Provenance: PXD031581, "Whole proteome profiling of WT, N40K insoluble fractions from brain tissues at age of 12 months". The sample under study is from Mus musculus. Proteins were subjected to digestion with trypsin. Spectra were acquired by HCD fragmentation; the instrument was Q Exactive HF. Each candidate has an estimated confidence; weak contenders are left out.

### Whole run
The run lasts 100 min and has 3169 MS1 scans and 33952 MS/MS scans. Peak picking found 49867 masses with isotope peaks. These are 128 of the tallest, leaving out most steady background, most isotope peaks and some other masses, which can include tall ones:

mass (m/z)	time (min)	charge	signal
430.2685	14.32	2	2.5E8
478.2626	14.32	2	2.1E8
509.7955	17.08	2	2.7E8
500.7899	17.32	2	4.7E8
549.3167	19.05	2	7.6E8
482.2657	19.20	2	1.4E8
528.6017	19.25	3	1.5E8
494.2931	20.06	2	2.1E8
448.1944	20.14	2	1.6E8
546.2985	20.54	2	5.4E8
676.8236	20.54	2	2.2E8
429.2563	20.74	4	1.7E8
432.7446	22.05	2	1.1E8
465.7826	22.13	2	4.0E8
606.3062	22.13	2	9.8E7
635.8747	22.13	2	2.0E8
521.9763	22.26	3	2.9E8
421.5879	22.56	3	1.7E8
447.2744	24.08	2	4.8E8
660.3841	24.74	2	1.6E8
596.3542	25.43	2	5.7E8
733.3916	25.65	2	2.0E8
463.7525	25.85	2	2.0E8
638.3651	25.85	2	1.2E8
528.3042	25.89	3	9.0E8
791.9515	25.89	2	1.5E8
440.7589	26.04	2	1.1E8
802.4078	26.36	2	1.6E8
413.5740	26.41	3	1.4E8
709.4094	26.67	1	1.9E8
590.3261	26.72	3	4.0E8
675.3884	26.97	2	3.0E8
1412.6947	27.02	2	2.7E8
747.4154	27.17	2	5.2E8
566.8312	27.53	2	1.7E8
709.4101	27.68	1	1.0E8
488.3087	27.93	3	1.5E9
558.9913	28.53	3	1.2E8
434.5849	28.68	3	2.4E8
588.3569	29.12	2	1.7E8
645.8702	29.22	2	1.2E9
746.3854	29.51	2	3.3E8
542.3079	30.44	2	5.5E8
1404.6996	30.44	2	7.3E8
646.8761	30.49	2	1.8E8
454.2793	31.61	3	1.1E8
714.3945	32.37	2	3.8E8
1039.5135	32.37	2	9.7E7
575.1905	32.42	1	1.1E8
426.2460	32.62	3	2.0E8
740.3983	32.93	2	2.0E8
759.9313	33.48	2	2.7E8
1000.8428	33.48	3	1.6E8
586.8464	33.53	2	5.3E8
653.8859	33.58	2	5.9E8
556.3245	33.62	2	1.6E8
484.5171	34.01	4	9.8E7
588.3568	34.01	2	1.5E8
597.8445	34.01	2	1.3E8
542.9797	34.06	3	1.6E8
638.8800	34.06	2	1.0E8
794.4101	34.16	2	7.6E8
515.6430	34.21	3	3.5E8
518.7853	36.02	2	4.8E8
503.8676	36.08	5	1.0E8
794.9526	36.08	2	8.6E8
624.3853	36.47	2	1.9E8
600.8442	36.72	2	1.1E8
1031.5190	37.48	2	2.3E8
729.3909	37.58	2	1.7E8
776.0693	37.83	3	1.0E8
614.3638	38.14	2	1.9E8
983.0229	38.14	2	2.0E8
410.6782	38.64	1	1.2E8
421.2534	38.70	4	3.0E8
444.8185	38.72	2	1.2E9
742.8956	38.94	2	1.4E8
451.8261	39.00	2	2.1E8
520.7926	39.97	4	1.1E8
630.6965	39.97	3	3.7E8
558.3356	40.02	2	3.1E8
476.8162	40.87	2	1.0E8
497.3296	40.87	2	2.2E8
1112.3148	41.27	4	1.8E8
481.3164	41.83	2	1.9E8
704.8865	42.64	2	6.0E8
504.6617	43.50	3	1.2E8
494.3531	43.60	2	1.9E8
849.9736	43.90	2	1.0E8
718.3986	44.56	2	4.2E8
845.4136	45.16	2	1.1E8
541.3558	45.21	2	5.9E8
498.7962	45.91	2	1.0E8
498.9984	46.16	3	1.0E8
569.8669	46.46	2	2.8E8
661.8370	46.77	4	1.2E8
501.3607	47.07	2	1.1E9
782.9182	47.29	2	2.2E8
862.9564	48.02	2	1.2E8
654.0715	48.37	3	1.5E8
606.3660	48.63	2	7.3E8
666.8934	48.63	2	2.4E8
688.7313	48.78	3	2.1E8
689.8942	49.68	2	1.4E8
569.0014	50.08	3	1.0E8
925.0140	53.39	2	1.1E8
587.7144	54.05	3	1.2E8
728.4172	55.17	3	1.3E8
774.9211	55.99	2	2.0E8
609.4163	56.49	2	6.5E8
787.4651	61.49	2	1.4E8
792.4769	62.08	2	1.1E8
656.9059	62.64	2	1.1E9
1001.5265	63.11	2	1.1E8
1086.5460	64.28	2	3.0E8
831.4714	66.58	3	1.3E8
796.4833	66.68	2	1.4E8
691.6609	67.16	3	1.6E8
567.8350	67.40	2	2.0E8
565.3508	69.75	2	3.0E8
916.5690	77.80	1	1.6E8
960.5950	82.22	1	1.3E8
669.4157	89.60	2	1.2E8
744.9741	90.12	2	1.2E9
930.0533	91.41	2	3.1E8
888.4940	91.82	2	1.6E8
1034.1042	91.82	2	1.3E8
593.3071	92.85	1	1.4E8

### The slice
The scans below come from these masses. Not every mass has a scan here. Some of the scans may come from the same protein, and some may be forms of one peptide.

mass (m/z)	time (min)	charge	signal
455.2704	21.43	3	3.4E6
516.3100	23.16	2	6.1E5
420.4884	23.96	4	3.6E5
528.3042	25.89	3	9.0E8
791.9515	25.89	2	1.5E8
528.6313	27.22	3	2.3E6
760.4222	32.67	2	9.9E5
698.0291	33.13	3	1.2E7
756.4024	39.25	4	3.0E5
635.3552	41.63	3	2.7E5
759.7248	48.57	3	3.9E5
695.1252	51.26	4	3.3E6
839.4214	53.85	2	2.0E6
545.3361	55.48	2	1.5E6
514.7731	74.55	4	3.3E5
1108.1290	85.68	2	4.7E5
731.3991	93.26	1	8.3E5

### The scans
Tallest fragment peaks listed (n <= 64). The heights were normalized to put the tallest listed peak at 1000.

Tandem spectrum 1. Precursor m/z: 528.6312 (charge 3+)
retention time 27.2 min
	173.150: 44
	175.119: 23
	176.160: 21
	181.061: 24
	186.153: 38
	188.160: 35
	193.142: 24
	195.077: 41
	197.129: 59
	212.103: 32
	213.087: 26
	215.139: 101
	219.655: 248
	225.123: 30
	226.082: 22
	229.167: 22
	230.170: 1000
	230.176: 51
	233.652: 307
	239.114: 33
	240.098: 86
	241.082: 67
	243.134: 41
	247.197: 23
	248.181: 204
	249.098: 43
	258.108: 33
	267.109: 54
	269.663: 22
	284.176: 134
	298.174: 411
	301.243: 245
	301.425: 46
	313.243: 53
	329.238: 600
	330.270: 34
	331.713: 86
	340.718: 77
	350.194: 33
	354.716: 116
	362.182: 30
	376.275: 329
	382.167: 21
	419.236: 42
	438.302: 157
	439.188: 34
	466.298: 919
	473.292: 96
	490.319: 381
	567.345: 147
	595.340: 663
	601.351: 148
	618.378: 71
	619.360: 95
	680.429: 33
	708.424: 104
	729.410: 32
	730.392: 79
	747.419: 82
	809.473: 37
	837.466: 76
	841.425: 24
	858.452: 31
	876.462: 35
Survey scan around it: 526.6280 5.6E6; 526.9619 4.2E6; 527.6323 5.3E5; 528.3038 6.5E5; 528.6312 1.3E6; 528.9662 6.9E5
Peak annotations: {"y1 +K[TMT6plex]": 376.275, "y2 +N": 490.319, "y3 +Q[Deamidated]": 619.360, "y4 +Q": 747.419, "y5 +E": 876.462, "b1 +[TMT6plex]-V": 329.238, "b2 +H": 466.298, "b2++": 233.652, "b3 +E": 595.340, "b3++": 298.174, "b4 +L": 708.424, "b4++": 354.716, "b5 +E": 837.466, "b5++": 419.236, "y2-NH3": 473.292, "y3-H2O": 601.351, "y4-H2O": 729.410, "y4-NH3": 730.392, "y5-H2O": 858.452, "a1": 301.243, "a2": 438.302, "a3": 567.345, "a4": 680.429, "a5": 809.473, "internal EL-CO": 215.139, "internal EL-H2O": 225.123, "internal HE-CO": 239.114, "internal EQ-H2O": 240.098, "internal EL": 243.134, "internal HE-H2O": 249.098, "internal EQ": 258.108, "internal HE": 267.109, "cleaved tag": 230.170}
Match: [TMT6plex]-VHELEQQ[Deamidated]NK[TMT6plex]
Confidence in the match: 60%
Could also be: [TMT6plex]-VHELEQ[Deamidated]QNK[TMT6plex], 40%
The doubt is over which residue is modified.

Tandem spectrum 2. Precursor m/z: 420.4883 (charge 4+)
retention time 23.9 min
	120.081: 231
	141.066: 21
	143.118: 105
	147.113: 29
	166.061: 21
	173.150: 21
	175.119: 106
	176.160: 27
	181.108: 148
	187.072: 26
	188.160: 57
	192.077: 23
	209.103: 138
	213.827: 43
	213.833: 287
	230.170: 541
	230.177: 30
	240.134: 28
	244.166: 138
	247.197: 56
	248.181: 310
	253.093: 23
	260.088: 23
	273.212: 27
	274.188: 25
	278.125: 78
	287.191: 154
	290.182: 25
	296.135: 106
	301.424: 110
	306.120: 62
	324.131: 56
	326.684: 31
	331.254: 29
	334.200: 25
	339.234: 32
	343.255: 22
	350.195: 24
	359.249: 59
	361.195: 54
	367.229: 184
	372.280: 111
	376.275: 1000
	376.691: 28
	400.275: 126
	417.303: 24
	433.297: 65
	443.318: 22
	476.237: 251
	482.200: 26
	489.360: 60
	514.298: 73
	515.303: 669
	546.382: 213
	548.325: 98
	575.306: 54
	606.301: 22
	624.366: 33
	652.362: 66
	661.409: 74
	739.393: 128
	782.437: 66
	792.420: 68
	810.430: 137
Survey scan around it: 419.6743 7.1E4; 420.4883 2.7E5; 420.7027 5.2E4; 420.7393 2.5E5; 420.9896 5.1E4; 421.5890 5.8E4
Peak annotations: {"y1 +K[TMT6plex]": 376.275, "y2 +I": 489.360, "y3 +G": 546.382, "y4 +D": 661.409, "b1 +[TMT6plex]-G": 287.191, "b2 +I": 400.275, "b3 +D": 515.303, "b4 +H": 652.362, "b4++": 326.684, "b5 +S": 739.393, "b6 +A": 810.430, "y1-NH3": 359.249, "b5-H2O++": 361.195, "b6-H2O": 792.420, "a2": 372.280, "a4": 624.366, "a6": 782.437, "internal AH-CO": 181.108, "internal AD": 187.072, "internal AH": 209.103, "internal DH": 253.093, "internal HSA-H2O": 278.125, "internal HSA": 296.135, "internal HAD": 324.131, "cleaved tag": 230.170}
Match: [TMT6plex]-GIDHSAHADGIK[TMT6plex]
Confidence in the match: 99%

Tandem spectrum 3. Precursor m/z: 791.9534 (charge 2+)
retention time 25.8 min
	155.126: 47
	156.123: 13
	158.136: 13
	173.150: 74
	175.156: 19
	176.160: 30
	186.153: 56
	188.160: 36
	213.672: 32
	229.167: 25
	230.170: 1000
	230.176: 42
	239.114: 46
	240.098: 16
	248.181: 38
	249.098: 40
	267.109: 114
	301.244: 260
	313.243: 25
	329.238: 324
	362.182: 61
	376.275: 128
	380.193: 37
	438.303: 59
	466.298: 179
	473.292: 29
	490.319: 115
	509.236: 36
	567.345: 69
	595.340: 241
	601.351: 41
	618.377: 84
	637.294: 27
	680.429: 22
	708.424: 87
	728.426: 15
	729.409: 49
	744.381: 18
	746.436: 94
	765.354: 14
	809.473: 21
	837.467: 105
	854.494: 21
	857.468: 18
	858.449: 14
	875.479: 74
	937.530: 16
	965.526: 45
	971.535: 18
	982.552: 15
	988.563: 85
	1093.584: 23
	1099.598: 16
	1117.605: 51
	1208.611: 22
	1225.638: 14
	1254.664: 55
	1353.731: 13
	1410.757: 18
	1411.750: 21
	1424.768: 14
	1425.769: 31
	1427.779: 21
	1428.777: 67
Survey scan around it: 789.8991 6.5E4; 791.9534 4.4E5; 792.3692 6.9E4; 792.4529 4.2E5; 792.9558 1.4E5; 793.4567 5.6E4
Peak annotations: {"y1 +K[TMT6plex]": 376.275, "y2 +N": 490.319, "y3 +Q": 618.377, "y4 +Q": 746.436, "y5 +E": 875.479, "y6 +L": 988.563, "y7 +E": 1117.605, "y8 +H": 1254.664, "b1 +[TMT6plex]-V": 329.238, "b2 +H": 466.298, "b3 +E": 595.340, "b4 +L": 708.424, "b5 +E": 837.467, "b6 +Q": 965.526, "b7 +Q": 1093.584, "y2-NH3": 473.292, "y3-NH3": 601.351, "y4-H2O": 728.426, "y4-NH3": 729.409, "y5-H2O": 857.468, "y5-NH3": 858.449, "y6-NH3": 971.535, "y7-H2O": 1099.598, "a1": 301.244, "a2": 438.303, "a3": 567.345, "a4": 680.429, "a5": 809.473, "a6": 937.530, "internal HE-CO": 239.114, "internal HE-H2O": 249.098, "internal HE": 267.109, "internal HEL-H2O": 362.182, "internal HEL": 380.193, "internal HELE": 509.236, "cleaved tag": 230.170}
Match: [TMT6plex]-VHELEQQNK[TMT6plex]
Confidence in the match: 99%

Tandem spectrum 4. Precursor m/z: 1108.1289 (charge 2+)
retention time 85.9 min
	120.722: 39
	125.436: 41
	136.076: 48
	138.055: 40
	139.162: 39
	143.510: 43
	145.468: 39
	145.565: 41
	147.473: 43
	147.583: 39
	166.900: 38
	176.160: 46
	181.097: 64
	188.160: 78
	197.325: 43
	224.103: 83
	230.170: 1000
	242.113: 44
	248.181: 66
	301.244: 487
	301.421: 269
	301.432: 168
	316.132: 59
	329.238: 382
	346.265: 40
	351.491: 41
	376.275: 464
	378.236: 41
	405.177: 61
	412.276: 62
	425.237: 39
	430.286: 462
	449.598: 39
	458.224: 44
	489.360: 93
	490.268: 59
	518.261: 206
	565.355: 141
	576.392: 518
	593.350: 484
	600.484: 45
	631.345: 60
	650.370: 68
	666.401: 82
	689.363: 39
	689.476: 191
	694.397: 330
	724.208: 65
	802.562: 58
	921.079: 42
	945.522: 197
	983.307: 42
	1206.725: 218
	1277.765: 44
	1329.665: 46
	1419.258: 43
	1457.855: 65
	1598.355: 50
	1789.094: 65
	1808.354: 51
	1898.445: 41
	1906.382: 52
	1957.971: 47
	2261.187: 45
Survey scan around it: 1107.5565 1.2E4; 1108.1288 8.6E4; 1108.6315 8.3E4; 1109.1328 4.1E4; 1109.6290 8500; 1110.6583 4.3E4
Peak annotations: {"y1 +K[TMT6plex]": 376.275, "y2 +I": 489.360, "y3 +S": 576.392, "y4 +I": 689.476, "y5 +L": 802.562, "y9": 1206.725, "y10 +A": 1277.765, "b1 +[TMT6plex]-V": 329.238, "b2 +T": 430.286, "b3 +Y": 593.350, "b4 +T": 694.397, "y12-CH4SO": 1457.855, "b2-H2O": 412.276, "b7-CH4SO": 945.522, "a1": 301.244, "a3": 565.355, "a4": 666.401, "internal PGS-H2O": 224.103, "internal PGS": 242.113, "internal PM[Oxidation]A": 316.132, "internal PGSY": 405.177, "internal PGSYL": 518.261, "internal PGSYLI": 631.345, "imm Y": 136.076, "cleaved tag": 230.170}
Match: [TMT6plex]-VTYTPM[Oxidation]APGSYLISIK[TMT6plex]
Confidence in the match: 99%

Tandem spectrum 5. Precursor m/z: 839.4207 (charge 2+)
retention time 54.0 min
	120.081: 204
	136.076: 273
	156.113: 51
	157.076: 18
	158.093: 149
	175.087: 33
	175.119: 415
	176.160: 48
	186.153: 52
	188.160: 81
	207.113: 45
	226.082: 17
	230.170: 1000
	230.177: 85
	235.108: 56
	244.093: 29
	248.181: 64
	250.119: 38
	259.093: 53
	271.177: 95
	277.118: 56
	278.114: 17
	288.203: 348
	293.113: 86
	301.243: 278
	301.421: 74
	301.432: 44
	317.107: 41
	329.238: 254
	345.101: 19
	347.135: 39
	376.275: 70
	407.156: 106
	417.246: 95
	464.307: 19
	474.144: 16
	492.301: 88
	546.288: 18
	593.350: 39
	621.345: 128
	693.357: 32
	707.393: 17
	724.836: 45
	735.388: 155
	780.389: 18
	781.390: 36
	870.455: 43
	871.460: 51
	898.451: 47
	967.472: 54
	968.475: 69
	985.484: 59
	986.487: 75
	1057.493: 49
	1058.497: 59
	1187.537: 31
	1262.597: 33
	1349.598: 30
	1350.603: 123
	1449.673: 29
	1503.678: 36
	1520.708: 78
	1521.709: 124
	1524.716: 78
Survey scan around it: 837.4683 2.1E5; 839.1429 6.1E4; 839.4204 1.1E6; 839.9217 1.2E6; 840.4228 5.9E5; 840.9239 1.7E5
Peak annotations: {"y1 +R": 175.119, "y2 +L": 288.203, "y3 +E": 417.246, "y4 +E": 546.288, "y5 +F": 693.357, "y6 +S": 780.389, "y8 +NY": 1057.493, "y10 +YE": 1349.598, "b1 +[TMT6plex]-V": 329.238, "b2 +Y": 492.301, "b3 +E": 621.345, "b4 +N": 735.388, "b5 +Y": 898.451, "b6 +S": 985.484, "y1-NH3": 158.093, "y2-NH3": 271.177, "b6-H2O": 967.472, "a1": 301.243, "a2": 464.307, "a3": 593.350, "a4": 707.393, "a5": 870.455, "internal SF-CO": 207.113, "internal EN-H2O": 226.082, "internal SF": 235.108, "internal EN": 244.093, "internal NY-CO": 250.119, "internal EE": 259.093, "internal FE": 277.118, "internal NY": 278.114, "internal YE": 293.113, "internal YEN": 407.156, "imm F": 120.081, "imm Y": 136.076, "cleaved tag": 230.170, "y8 13C": 1058.497}
Match: [TMT6plex]-VYENYSFEELR
Confidence in the match: 99%

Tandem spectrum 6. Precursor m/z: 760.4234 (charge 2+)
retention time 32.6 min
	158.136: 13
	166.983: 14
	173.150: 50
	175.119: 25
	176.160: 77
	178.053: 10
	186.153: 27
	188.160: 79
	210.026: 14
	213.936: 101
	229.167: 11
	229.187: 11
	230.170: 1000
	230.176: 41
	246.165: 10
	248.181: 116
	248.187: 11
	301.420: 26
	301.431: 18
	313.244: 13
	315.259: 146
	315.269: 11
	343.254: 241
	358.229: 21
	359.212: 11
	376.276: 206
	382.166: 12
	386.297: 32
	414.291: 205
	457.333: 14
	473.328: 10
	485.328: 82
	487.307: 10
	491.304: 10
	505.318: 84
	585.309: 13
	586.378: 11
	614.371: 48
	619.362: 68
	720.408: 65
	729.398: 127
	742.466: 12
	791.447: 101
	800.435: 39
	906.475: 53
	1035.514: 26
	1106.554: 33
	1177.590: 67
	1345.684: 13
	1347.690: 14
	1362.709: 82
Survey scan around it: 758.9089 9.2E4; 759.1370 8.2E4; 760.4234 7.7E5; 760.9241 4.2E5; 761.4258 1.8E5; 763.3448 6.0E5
Peak annotations: {"y1 +K[TMT6plex]": 376.276, "y2 +E": 505.318, "y3 +N": 619.362, "y4 +T": 720.408, "y5 +A": 791.447, "y6 +D": 906.475, "y7 +E": 1035.514, "y8 +A": 1106.554, "y9 +A": 1177.590, "b1 +[TMT6plex]-L": 343.254, "b2 +A": 414.291, "b3 +A": 485.328, "b4 +E": 614.371, "b5 +D": 729.398, "b6 +A": 800.435, "y2-H2O": 487.307, "a1": 315.259, "a2": 386.297, "a3": 457.333, "a4": 586.378, "cleaved tag": 230.170}
Match: [TMT6plex]-LAAEDATNEK[TMT6plex]
Confidence in the match: 99%

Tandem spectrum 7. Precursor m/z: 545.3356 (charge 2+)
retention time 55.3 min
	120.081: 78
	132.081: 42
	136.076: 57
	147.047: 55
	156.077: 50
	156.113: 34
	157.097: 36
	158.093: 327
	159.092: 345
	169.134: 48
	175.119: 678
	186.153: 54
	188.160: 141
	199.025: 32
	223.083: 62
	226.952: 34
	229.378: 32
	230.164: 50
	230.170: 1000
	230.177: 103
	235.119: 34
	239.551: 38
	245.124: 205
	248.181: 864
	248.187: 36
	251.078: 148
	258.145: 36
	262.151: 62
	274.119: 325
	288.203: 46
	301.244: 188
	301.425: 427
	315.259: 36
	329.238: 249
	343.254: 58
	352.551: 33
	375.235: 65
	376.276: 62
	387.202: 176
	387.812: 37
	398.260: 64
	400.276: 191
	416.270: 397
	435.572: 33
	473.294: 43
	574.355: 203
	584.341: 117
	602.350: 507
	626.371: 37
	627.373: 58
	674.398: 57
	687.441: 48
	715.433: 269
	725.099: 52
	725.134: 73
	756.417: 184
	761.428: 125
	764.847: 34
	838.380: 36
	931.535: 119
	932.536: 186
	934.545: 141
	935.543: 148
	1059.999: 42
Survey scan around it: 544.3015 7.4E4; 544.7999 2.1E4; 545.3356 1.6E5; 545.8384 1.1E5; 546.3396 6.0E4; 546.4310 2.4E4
Peak annotations: {"y1 +R": 175.119, "y2 +S": 262.151, "y3 +I": 375.235, "y5 +WI": 674.398, "y6 +S": 761.428, "b1 +[TMT6plex]-V": 329.238, "b2 +S": 416.270, "b3 +W": 602.350, "b4 +I": 715.433, "y1-NH3": 158.093, "y2-NH3": 245.124, "b2-H2O": 398.260, "b3-H2O": 584.341, "a1": 301.244, "a3": 574.355, "a4": 687.441, "internal SW": 274.119, "internal SWI": 387.202, "imm W": 159.092, "cleaved tag": 230.170}
Match: [TMT6plex]-VSWIISR
Confidence in the match: 99%

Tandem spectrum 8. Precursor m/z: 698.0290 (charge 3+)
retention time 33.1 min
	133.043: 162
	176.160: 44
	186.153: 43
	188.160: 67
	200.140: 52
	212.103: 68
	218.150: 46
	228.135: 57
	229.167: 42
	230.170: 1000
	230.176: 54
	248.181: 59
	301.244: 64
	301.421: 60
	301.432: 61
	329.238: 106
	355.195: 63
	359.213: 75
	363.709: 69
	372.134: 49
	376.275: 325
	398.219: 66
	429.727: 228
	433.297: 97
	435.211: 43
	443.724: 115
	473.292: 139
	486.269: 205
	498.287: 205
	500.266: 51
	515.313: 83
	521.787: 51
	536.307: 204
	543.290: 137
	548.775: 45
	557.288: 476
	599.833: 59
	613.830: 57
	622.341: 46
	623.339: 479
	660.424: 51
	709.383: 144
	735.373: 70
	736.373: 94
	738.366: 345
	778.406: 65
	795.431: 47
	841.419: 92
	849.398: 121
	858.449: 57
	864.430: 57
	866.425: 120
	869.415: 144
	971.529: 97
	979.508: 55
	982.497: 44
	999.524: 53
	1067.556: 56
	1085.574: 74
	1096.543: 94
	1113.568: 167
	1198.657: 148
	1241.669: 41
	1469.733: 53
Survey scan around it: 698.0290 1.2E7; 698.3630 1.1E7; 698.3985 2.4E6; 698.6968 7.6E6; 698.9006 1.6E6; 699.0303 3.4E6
Peak annotations: {"y1 +K[TMT6plex]": 376.275, "y2 +C[Carbamidomethyl]": 536.307, "y3 +S": 623.339, "y4 +D": 738.366, "y5 +Q": 866.425, "y6 +L": 979.508, "b1 +[TMT6plex]-E": 359.213, "b2 +R": 515.313, "b4++ +PN": 363.709, "b5++ +C[Carbamidomethyl]": 443.724, "b6 +L": 999.524, "b6++": 500.266, "b7 +N": 1113.568, "b7++": 557.288, "b8++ +L": 613.830, "b10 +QD": 1469.733, "b10++": 735.373, "y5-NH3": 849.398, "b2-NH3": 498.287, "b4-NH3": 709.383, "b4-NH3++": 355.195, "b5-NH3": 869.415, "b5-NH3++": 435.211, "b6-NH3": 982.497, "b7-NH3": 1096.543, "b7-NH3++": 548.775, "a6": 971.529, "a7": 1085.574, "internal LN-CO": 200.140, "internal PN": 212.103, "internal LN": 228.135, "internal PNC[Carbamidomethyl]": 372.134, "imm C(cam)": 133.043, "cleaved tag": 230.170}
Match: [TMT6plex]-ERPNC[Carbamidomethyl]LNLQDSC[Carbamidomethyl]K[TMT6plex]
Confidence in the match: 99%

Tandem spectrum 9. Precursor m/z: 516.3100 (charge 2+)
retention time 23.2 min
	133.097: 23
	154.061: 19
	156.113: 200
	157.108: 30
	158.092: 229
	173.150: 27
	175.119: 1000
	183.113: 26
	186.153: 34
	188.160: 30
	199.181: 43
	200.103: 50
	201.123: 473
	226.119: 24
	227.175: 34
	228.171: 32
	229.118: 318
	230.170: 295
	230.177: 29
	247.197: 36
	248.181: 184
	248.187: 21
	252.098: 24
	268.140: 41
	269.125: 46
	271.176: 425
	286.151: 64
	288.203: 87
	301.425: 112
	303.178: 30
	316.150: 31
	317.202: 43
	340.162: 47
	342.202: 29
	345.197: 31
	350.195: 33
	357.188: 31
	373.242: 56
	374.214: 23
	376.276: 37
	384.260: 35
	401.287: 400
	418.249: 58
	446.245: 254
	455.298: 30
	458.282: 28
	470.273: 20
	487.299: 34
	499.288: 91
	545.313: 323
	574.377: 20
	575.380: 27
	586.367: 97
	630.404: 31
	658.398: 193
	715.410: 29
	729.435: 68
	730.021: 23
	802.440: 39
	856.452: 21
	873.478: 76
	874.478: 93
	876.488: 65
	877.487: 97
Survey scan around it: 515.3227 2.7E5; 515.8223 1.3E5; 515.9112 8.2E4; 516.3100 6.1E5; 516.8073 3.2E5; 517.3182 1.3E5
Peak annotations: {"y1 +R": 175.119, "y2 +Q": 303.178, "y3 +A": 374.214, "y4 +L": 487.299, "y5 +V": 586.367, "y6 +E": 715.410, "b1 +[TMT6plex]-S": 317.202, "b2 +E": 446.245, "b3 +V": 545.313, "b4 +L": 658.398, "b5 +A": 729.435, "y1-H2O": 157.108, "y1-NH3": 158.092, "y2-NH3": 286.151, "y3-NH3": 357.188, "y4-NH3": 470.273, "a2": 418.249, "a4": 630.404, "internal EVL": 342.202, "cleaved tag": 230.170}
Match: [TMT6plex]-SEVLAQR
Confidence in the match: 90%

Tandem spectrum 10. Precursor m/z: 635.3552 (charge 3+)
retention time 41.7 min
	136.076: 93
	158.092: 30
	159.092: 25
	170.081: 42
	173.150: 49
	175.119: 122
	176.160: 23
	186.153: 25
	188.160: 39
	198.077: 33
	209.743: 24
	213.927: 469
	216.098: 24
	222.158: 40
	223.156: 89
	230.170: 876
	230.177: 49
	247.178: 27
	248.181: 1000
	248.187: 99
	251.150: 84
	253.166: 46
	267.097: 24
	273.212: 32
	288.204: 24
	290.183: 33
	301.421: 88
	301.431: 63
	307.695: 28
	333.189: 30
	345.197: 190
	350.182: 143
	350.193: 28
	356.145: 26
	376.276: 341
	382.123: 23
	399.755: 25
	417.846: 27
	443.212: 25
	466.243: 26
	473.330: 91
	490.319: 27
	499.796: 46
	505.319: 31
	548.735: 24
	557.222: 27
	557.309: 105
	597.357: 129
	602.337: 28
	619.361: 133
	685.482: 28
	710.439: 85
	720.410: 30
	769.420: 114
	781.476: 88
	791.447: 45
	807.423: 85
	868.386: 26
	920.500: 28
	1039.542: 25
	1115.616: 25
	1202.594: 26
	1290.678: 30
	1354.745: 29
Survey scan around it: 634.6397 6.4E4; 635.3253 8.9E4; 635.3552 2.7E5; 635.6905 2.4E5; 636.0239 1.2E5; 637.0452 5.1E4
Compared with scan 6, this peptide measures about 384.21 Da heavier. The peaks in common include that scan's y1, y2, y3, y4 and y5. Shifted by that mass: scan 6's y6 to 1290.678 (y10 here).
Peak annotations: {"y1 +K[TMT6plex]": 376.276, "y2 +E": 505.319, "y2++": 253.166, "y3 +N": 619.361, "y4 +T": 720.410, "y5 +A": 791.447, "y10": 1290.678, "b1 +[TMT6plex]-D": 345.197, "b3++ +LR": 307.695, "b5++ +LA": 399.755, "b7++ +AE": 499.796, "b8++ +D": 557.309, "y3-NH3": 602.337, "b3-NH3": 597.357, "b4-NH3": 710.439, "b5-NH3": 781.476, "cleaved tag": 230.170}
Match: [TMT6plex]-DLRLAAEDATNEK[TMT6plex]
Confidence in the match: 99%

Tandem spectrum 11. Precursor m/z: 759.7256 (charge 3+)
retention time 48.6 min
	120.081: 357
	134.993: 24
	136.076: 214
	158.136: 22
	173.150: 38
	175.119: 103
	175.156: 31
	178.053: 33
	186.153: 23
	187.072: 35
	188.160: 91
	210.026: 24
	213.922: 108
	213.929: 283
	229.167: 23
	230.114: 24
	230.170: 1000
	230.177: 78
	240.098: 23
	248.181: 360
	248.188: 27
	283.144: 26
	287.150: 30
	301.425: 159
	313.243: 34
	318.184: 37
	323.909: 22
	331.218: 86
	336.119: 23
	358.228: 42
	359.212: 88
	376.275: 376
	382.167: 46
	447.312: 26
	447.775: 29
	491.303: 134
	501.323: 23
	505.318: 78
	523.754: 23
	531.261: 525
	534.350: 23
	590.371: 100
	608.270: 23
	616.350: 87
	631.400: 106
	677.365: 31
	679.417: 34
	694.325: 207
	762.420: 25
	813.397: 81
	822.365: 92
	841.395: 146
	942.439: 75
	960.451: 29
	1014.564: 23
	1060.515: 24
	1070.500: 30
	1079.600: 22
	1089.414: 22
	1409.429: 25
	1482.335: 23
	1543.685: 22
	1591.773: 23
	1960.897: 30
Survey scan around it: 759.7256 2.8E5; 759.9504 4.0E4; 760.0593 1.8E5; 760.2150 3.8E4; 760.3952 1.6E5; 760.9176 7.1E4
Peak annotations: {"y1 +K[TMT6plex]": 376.275, "y2 +D": 491.303, "y3 +V": 590.371, "y7": 1079.600, "b1 +[TMT6plex]-E": 359.212, "b3 +GD": 531.261, "b4 +Y": 694.325, "b5 +F": 841.395, "b6 +T": 942.439, "b7 +Q": 1070.500, "a1": 331.218, "a5": 813.397, "internal GDY": 336.119, "imm F": 120.081, "imm Y": 136.076, "cleaved tag": 230.170}
Match: [TMT6plex]-EGDYFTQQGEFRVDK[TMT6plex]
Confidence in the match: 99%

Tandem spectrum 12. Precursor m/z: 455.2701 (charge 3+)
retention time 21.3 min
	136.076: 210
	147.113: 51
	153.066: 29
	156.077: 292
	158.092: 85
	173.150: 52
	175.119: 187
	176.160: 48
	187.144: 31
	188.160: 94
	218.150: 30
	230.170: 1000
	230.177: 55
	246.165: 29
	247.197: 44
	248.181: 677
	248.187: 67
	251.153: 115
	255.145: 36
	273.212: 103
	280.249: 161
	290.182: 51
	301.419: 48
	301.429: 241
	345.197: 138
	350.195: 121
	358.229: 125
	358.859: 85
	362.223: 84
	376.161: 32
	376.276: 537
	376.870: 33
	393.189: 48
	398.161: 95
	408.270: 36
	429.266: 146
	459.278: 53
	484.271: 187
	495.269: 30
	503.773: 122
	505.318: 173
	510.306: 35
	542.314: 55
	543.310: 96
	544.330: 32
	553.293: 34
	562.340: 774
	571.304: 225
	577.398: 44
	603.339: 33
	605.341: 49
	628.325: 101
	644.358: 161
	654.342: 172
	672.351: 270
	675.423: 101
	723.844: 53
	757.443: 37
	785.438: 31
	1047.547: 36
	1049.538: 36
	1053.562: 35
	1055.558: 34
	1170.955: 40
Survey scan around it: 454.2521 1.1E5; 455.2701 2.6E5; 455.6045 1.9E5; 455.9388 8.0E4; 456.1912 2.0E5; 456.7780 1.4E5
Peak annotations: {"y1 +K[TMT6plex]": 376.276, "y2 +E": 505.318, "y3 +G": 562.340, "y4 +L": 675.423, "y7++ +RST": 510.306, "b1 +[TMT6plex]-D": 345.197, "b2++ +R": 251.153, "y3-H2O": 544.330, "b2-NH3": 484.271, "b3-NH3": 571.304, "b4-NH3": 672.351, "b5-NH3": 785.438, "cleaved tag": 230.170}
Match: [TMT6plex]-DRSTLGEK[TMT6plex]
Confidence in the match: 99%

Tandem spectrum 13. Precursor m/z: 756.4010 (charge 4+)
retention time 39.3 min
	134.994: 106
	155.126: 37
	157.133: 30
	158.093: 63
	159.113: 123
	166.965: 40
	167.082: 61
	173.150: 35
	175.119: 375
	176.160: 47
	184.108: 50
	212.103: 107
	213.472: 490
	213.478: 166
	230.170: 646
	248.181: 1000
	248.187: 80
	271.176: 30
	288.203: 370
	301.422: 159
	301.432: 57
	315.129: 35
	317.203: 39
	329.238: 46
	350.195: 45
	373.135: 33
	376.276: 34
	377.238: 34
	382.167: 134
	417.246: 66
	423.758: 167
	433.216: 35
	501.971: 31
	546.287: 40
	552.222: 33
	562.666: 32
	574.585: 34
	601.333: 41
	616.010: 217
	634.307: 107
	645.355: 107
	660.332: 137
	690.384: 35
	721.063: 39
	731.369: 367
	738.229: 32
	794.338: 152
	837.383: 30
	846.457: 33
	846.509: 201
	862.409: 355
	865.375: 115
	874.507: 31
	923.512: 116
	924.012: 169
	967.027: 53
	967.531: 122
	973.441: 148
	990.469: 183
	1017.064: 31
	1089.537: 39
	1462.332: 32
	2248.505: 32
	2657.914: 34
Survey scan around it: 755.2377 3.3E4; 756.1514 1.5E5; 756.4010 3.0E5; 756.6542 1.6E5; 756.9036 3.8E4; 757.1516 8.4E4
Peak annotations: {"y1 +R": 175.119, "y2 +L": 288.203, "y3 +E": 417.246, "y4 +E": 546.287, "y5 +N": 660.332, "y6 +A": 731.369, "y7 +M": 862.409, "y8 +Q": 990.469, "y9 +V": 1089.537, "b1 +[TMT6plex]-S": 317.203, "b4 +K[TMT6plex]GD": 846.509, "b4++": 423.758, "b11++": 923.512, "b11+++": 616.010, "b12++ +S": 967.027, "y1-NH3": 158.093, "y2-NH3": 271.176, "y8-NH3": 973.441, "internal ANE": 315.129, "internal NEE": 373.135, "cleaved tag": 230.170, "b11++ 13C": 924.012, "b12++ 13C": 967.531}
Match: [TMT6plex]-SK[TMT6plex]GDK[TMT6plex]PEAETDSVQMANEELR isolated at M+1
Confidence in the match: 99%

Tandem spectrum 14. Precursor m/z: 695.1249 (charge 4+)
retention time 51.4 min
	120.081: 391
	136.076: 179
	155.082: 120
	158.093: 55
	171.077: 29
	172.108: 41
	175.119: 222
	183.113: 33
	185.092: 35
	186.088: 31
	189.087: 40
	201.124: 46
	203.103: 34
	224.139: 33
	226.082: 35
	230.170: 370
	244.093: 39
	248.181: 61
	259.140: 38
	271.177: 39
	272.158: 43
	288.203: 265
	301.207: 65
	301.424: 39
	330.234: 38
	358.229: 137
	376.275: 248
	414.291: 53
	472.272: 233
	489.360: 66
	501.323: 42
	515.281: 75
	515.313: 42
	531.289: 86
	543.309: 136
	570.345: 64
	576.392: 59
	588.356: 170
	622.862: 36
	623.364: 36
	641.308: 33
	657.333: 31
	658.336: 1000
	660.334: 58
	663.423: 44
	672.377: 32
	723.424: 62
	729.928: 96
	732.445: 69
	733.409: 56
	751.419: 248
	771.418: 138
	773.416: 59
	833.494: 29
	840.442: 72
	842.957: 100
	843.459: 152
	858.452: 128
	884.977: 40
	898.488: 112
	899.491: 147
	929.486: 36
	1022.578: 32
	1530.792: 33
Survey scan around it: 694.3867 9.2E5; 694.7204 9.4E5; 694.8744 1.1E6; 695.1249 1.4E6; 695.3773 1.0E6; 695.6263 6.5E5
Peak annotations: {"y1 +R": 175.119, "y2 +L": 288.203, "y4 +NE": 531.289, "y5 +E": 660.334, "y6 +L": 773.416, "y8++ +NK[TMT6plex]": 622.862, "y10++ +TI": 729.928, "b1 +[TMT6plex]-Q": 358.229, "b2 +N": 472.272, "b3 +A": 543.309, "b4 +D": 658.336, "b5 +I": 771.418, "b6 +S": 858.452, "b7 +A": 929.486, "y1-NH3": 158.093, "y2-NH3": 271.177, "y12-NH3++": 842.957, "b4-NH3": 641.308, "b6-H2O": 840.442, "a1": 330.234, "a3": 515.313, "internal IS-H2O": 183.113, "internal NA": 186.088, "internal IS": 201.124, "internal QD": 244.093, "cleaved tag": 230.170, "y8++ 13C": 623.364, "y12-NH3++ 13C": 843.459}
Match: [TMT6plex]-QNADISAM[Oxidation]QDTINK[TMT6plex]LENELR
Confidence in the match: 90%

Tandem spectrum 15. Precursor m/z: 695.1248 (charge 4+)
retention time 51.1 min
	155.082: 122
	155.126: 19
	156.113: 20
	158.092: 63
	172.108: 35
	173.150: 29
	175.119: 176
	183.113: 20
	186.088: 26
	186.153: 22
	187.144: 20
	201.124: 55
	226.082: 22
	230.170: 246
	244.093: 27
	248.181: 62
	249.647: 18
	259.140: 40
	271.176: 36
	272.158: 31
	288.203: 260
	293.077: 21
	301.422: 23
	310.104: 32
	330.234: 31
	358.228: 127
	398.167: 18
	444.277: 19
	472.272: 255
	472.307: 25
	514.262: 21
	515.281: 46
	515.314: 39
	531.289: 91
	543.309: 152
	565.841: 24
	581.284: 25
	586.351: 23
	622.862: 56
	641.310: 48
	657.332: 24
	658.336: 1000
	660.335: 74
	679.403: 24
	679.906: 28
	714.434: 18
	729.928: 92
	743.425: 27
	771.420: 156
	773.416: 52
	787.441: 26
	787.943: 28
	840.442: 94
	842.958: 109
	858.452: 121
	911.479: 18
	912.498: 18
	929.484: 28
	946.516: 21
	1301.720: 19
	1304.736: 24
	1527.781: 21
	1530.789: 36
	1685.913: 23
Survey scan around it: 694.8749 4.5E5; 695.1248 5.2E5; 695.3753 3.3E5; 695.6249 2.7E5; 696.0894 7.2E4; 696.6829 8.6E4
The same precursor as scan 14 and at about the same time. The peaks in common include that scan's b7, y1, y2, y4, y5, y6, y8++ and y10++.
Peak annotations: {"y1 +R": 175.119, "y2 +L": 288.203, "y4 +NE": 531.289, "y5 +E": 660.335, "y6 +L": 773.416, "y7++ +K[TMT6plex]": 565.841, "y8++ +N": 622.862, "y9++ +I": 679.403, "y10++ +T": 729.928, "y11++ +D": 787.441, "b1 +[TMT6plex]-Q": 358.228, "b2 +N": 472.272, "b3 +A": 543.309, "b4 +D": 658.336, "b5 +I": 771.420, "b6 +S": 858.452, "b7 +A": 929.484, "y1-NH3": 158.092, "y2-NH3": 271.176, "y4-NH3": 514.262, "y12-NH3++": 842.958, "b4-NH3": 641.310, "b6-H2O": 840.442, "b7-H2O": 911.479, "a1": 330.234, "a2": 444.277, "a3": 515.314, "a5": 743.425, "internal IS-H2O": 183.113, "internal NA": 186.088, "internal IS": 201.124, "internal QD": 244.093, "internal ISA": 272.158, "internal NK[TMT6plex]": 472.307, "internal NK[TMT6plex]LE": 714.434, "cleaved tag": 230.170, "y9++ 13C": 679.906, "y11++ 13C": 787.943}
Match: [TMT6plex]-QNADISAM[Oxidation]QDTINK[TMT6plex]LENELR
Confidence in the match: 90%

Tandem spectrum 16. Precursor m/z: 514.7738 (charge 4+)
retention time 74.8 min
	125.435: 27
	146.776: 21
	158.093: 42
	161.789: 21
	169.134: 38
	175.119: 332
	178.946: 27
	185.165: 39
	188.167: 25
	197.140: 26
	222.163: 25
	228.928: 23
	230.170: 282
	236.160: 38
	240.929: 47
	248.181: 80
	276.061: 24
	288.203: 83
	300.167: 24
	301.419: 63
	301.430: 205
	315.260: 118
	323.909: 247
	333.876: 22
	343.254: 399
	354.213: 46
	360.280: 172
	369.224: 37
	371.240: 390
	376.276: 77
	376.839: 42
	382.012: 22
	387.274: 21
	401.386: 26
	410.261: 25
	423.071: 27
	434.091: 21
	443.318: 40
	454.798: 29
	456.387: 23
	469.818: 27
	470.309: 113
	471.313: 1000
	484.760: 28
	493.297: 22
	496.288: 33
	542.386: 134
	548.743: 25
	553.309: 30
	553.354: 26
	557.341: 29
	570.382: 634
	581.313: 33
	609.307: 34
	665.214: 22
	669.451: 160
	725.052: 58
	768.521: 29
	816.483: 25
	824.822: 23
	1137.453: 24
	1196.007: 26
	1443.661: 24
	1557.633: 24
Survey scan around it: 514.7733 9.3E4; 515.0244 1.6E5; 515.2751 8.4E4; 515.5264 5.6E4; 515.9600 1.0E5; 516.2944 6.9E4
Peak annotations: nothing assigned
Match: unknown

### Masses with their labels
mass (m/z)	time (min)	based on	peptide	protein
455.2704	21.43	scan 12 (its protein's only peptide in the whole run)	[TMT6plex]-DRSTLGEK[TMT6plex]	Cfl2 (rests on one peptide)
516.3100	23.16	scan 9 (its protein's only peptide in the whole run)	[TMT6plex]-SEVLAQR	Tbr1 (rests on one peptide)
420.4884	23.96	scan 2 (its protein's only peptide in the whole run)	[TMT6plex]-GIDHSAHADGIK[TMT6plex]	Samd12 (rests on one peptide)
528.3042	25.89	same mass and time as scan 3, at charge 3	[TMT6plex]-VHELEQQNK[TMT6plex]	Nefl
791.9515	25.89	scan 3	[TMT6plex]-VHELEQQNK[TMT6plex]	Nefl
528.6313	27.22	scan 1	[TMT6plex]-VHELEQQ[Deamidated]NK[TMT6plex] (site uncertain)	Nefl
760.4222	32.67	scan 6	[TMT6plex]-LAAEDATNEK[TMT6plex]	Nefl
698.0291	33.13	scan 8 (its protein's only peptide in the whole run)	[TMT6plex]-ERPNC[Carbamidomethyl]LNLQDSC[Carbamidomethyl]K[TMT6plex]	Gfra1 (rests on one peptide)
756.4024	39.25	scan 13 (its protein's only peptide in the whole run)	[TMT6plex]-SK[TMT6plex]GDK[TMT6plex]PEAETDSVQMANEELR isolated at M+1	Jakmip1 (rests on one peptide)
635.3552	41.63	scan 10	[TMT6plex]-DLRLAAEDATNEK[TMT6plex]	Nefl
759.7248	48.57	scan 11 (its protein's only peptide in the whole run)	[TMT6plex]-EGDYFTQQGEFRVDK[TMT6plex]	Stt3b (rests on one peptide)
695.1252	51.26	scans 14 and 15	[TMT6plex]-QNADISAM[Oxidation]QDTINK[TMT6plex]LENELR	Nefl
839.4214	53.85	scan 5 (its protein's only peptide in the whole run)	[TMT6plex]-VYENYSFEELR	Mycbp2 (rests on one peptide)
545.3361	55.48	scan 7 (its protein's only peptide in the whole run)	[TMT6plex]-VSWIISR	Reep2 (or a close relative) (rests on one peptide)
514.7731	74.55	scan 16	not assigned	-
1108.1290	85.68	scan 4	[TMT6plex]-VTYTPM[Oxidation]APGSYLISIK[TMT6plex]	Flna
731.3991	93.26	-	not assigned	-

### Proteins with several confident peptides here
- Scans 1, 3, 6, 10, 14 and 15: 4 peptides of Neurofilament light polypeptide (Nefl, P08551). These scans cover residues 108-116, 145-157 and 341-360 of its 543 residues.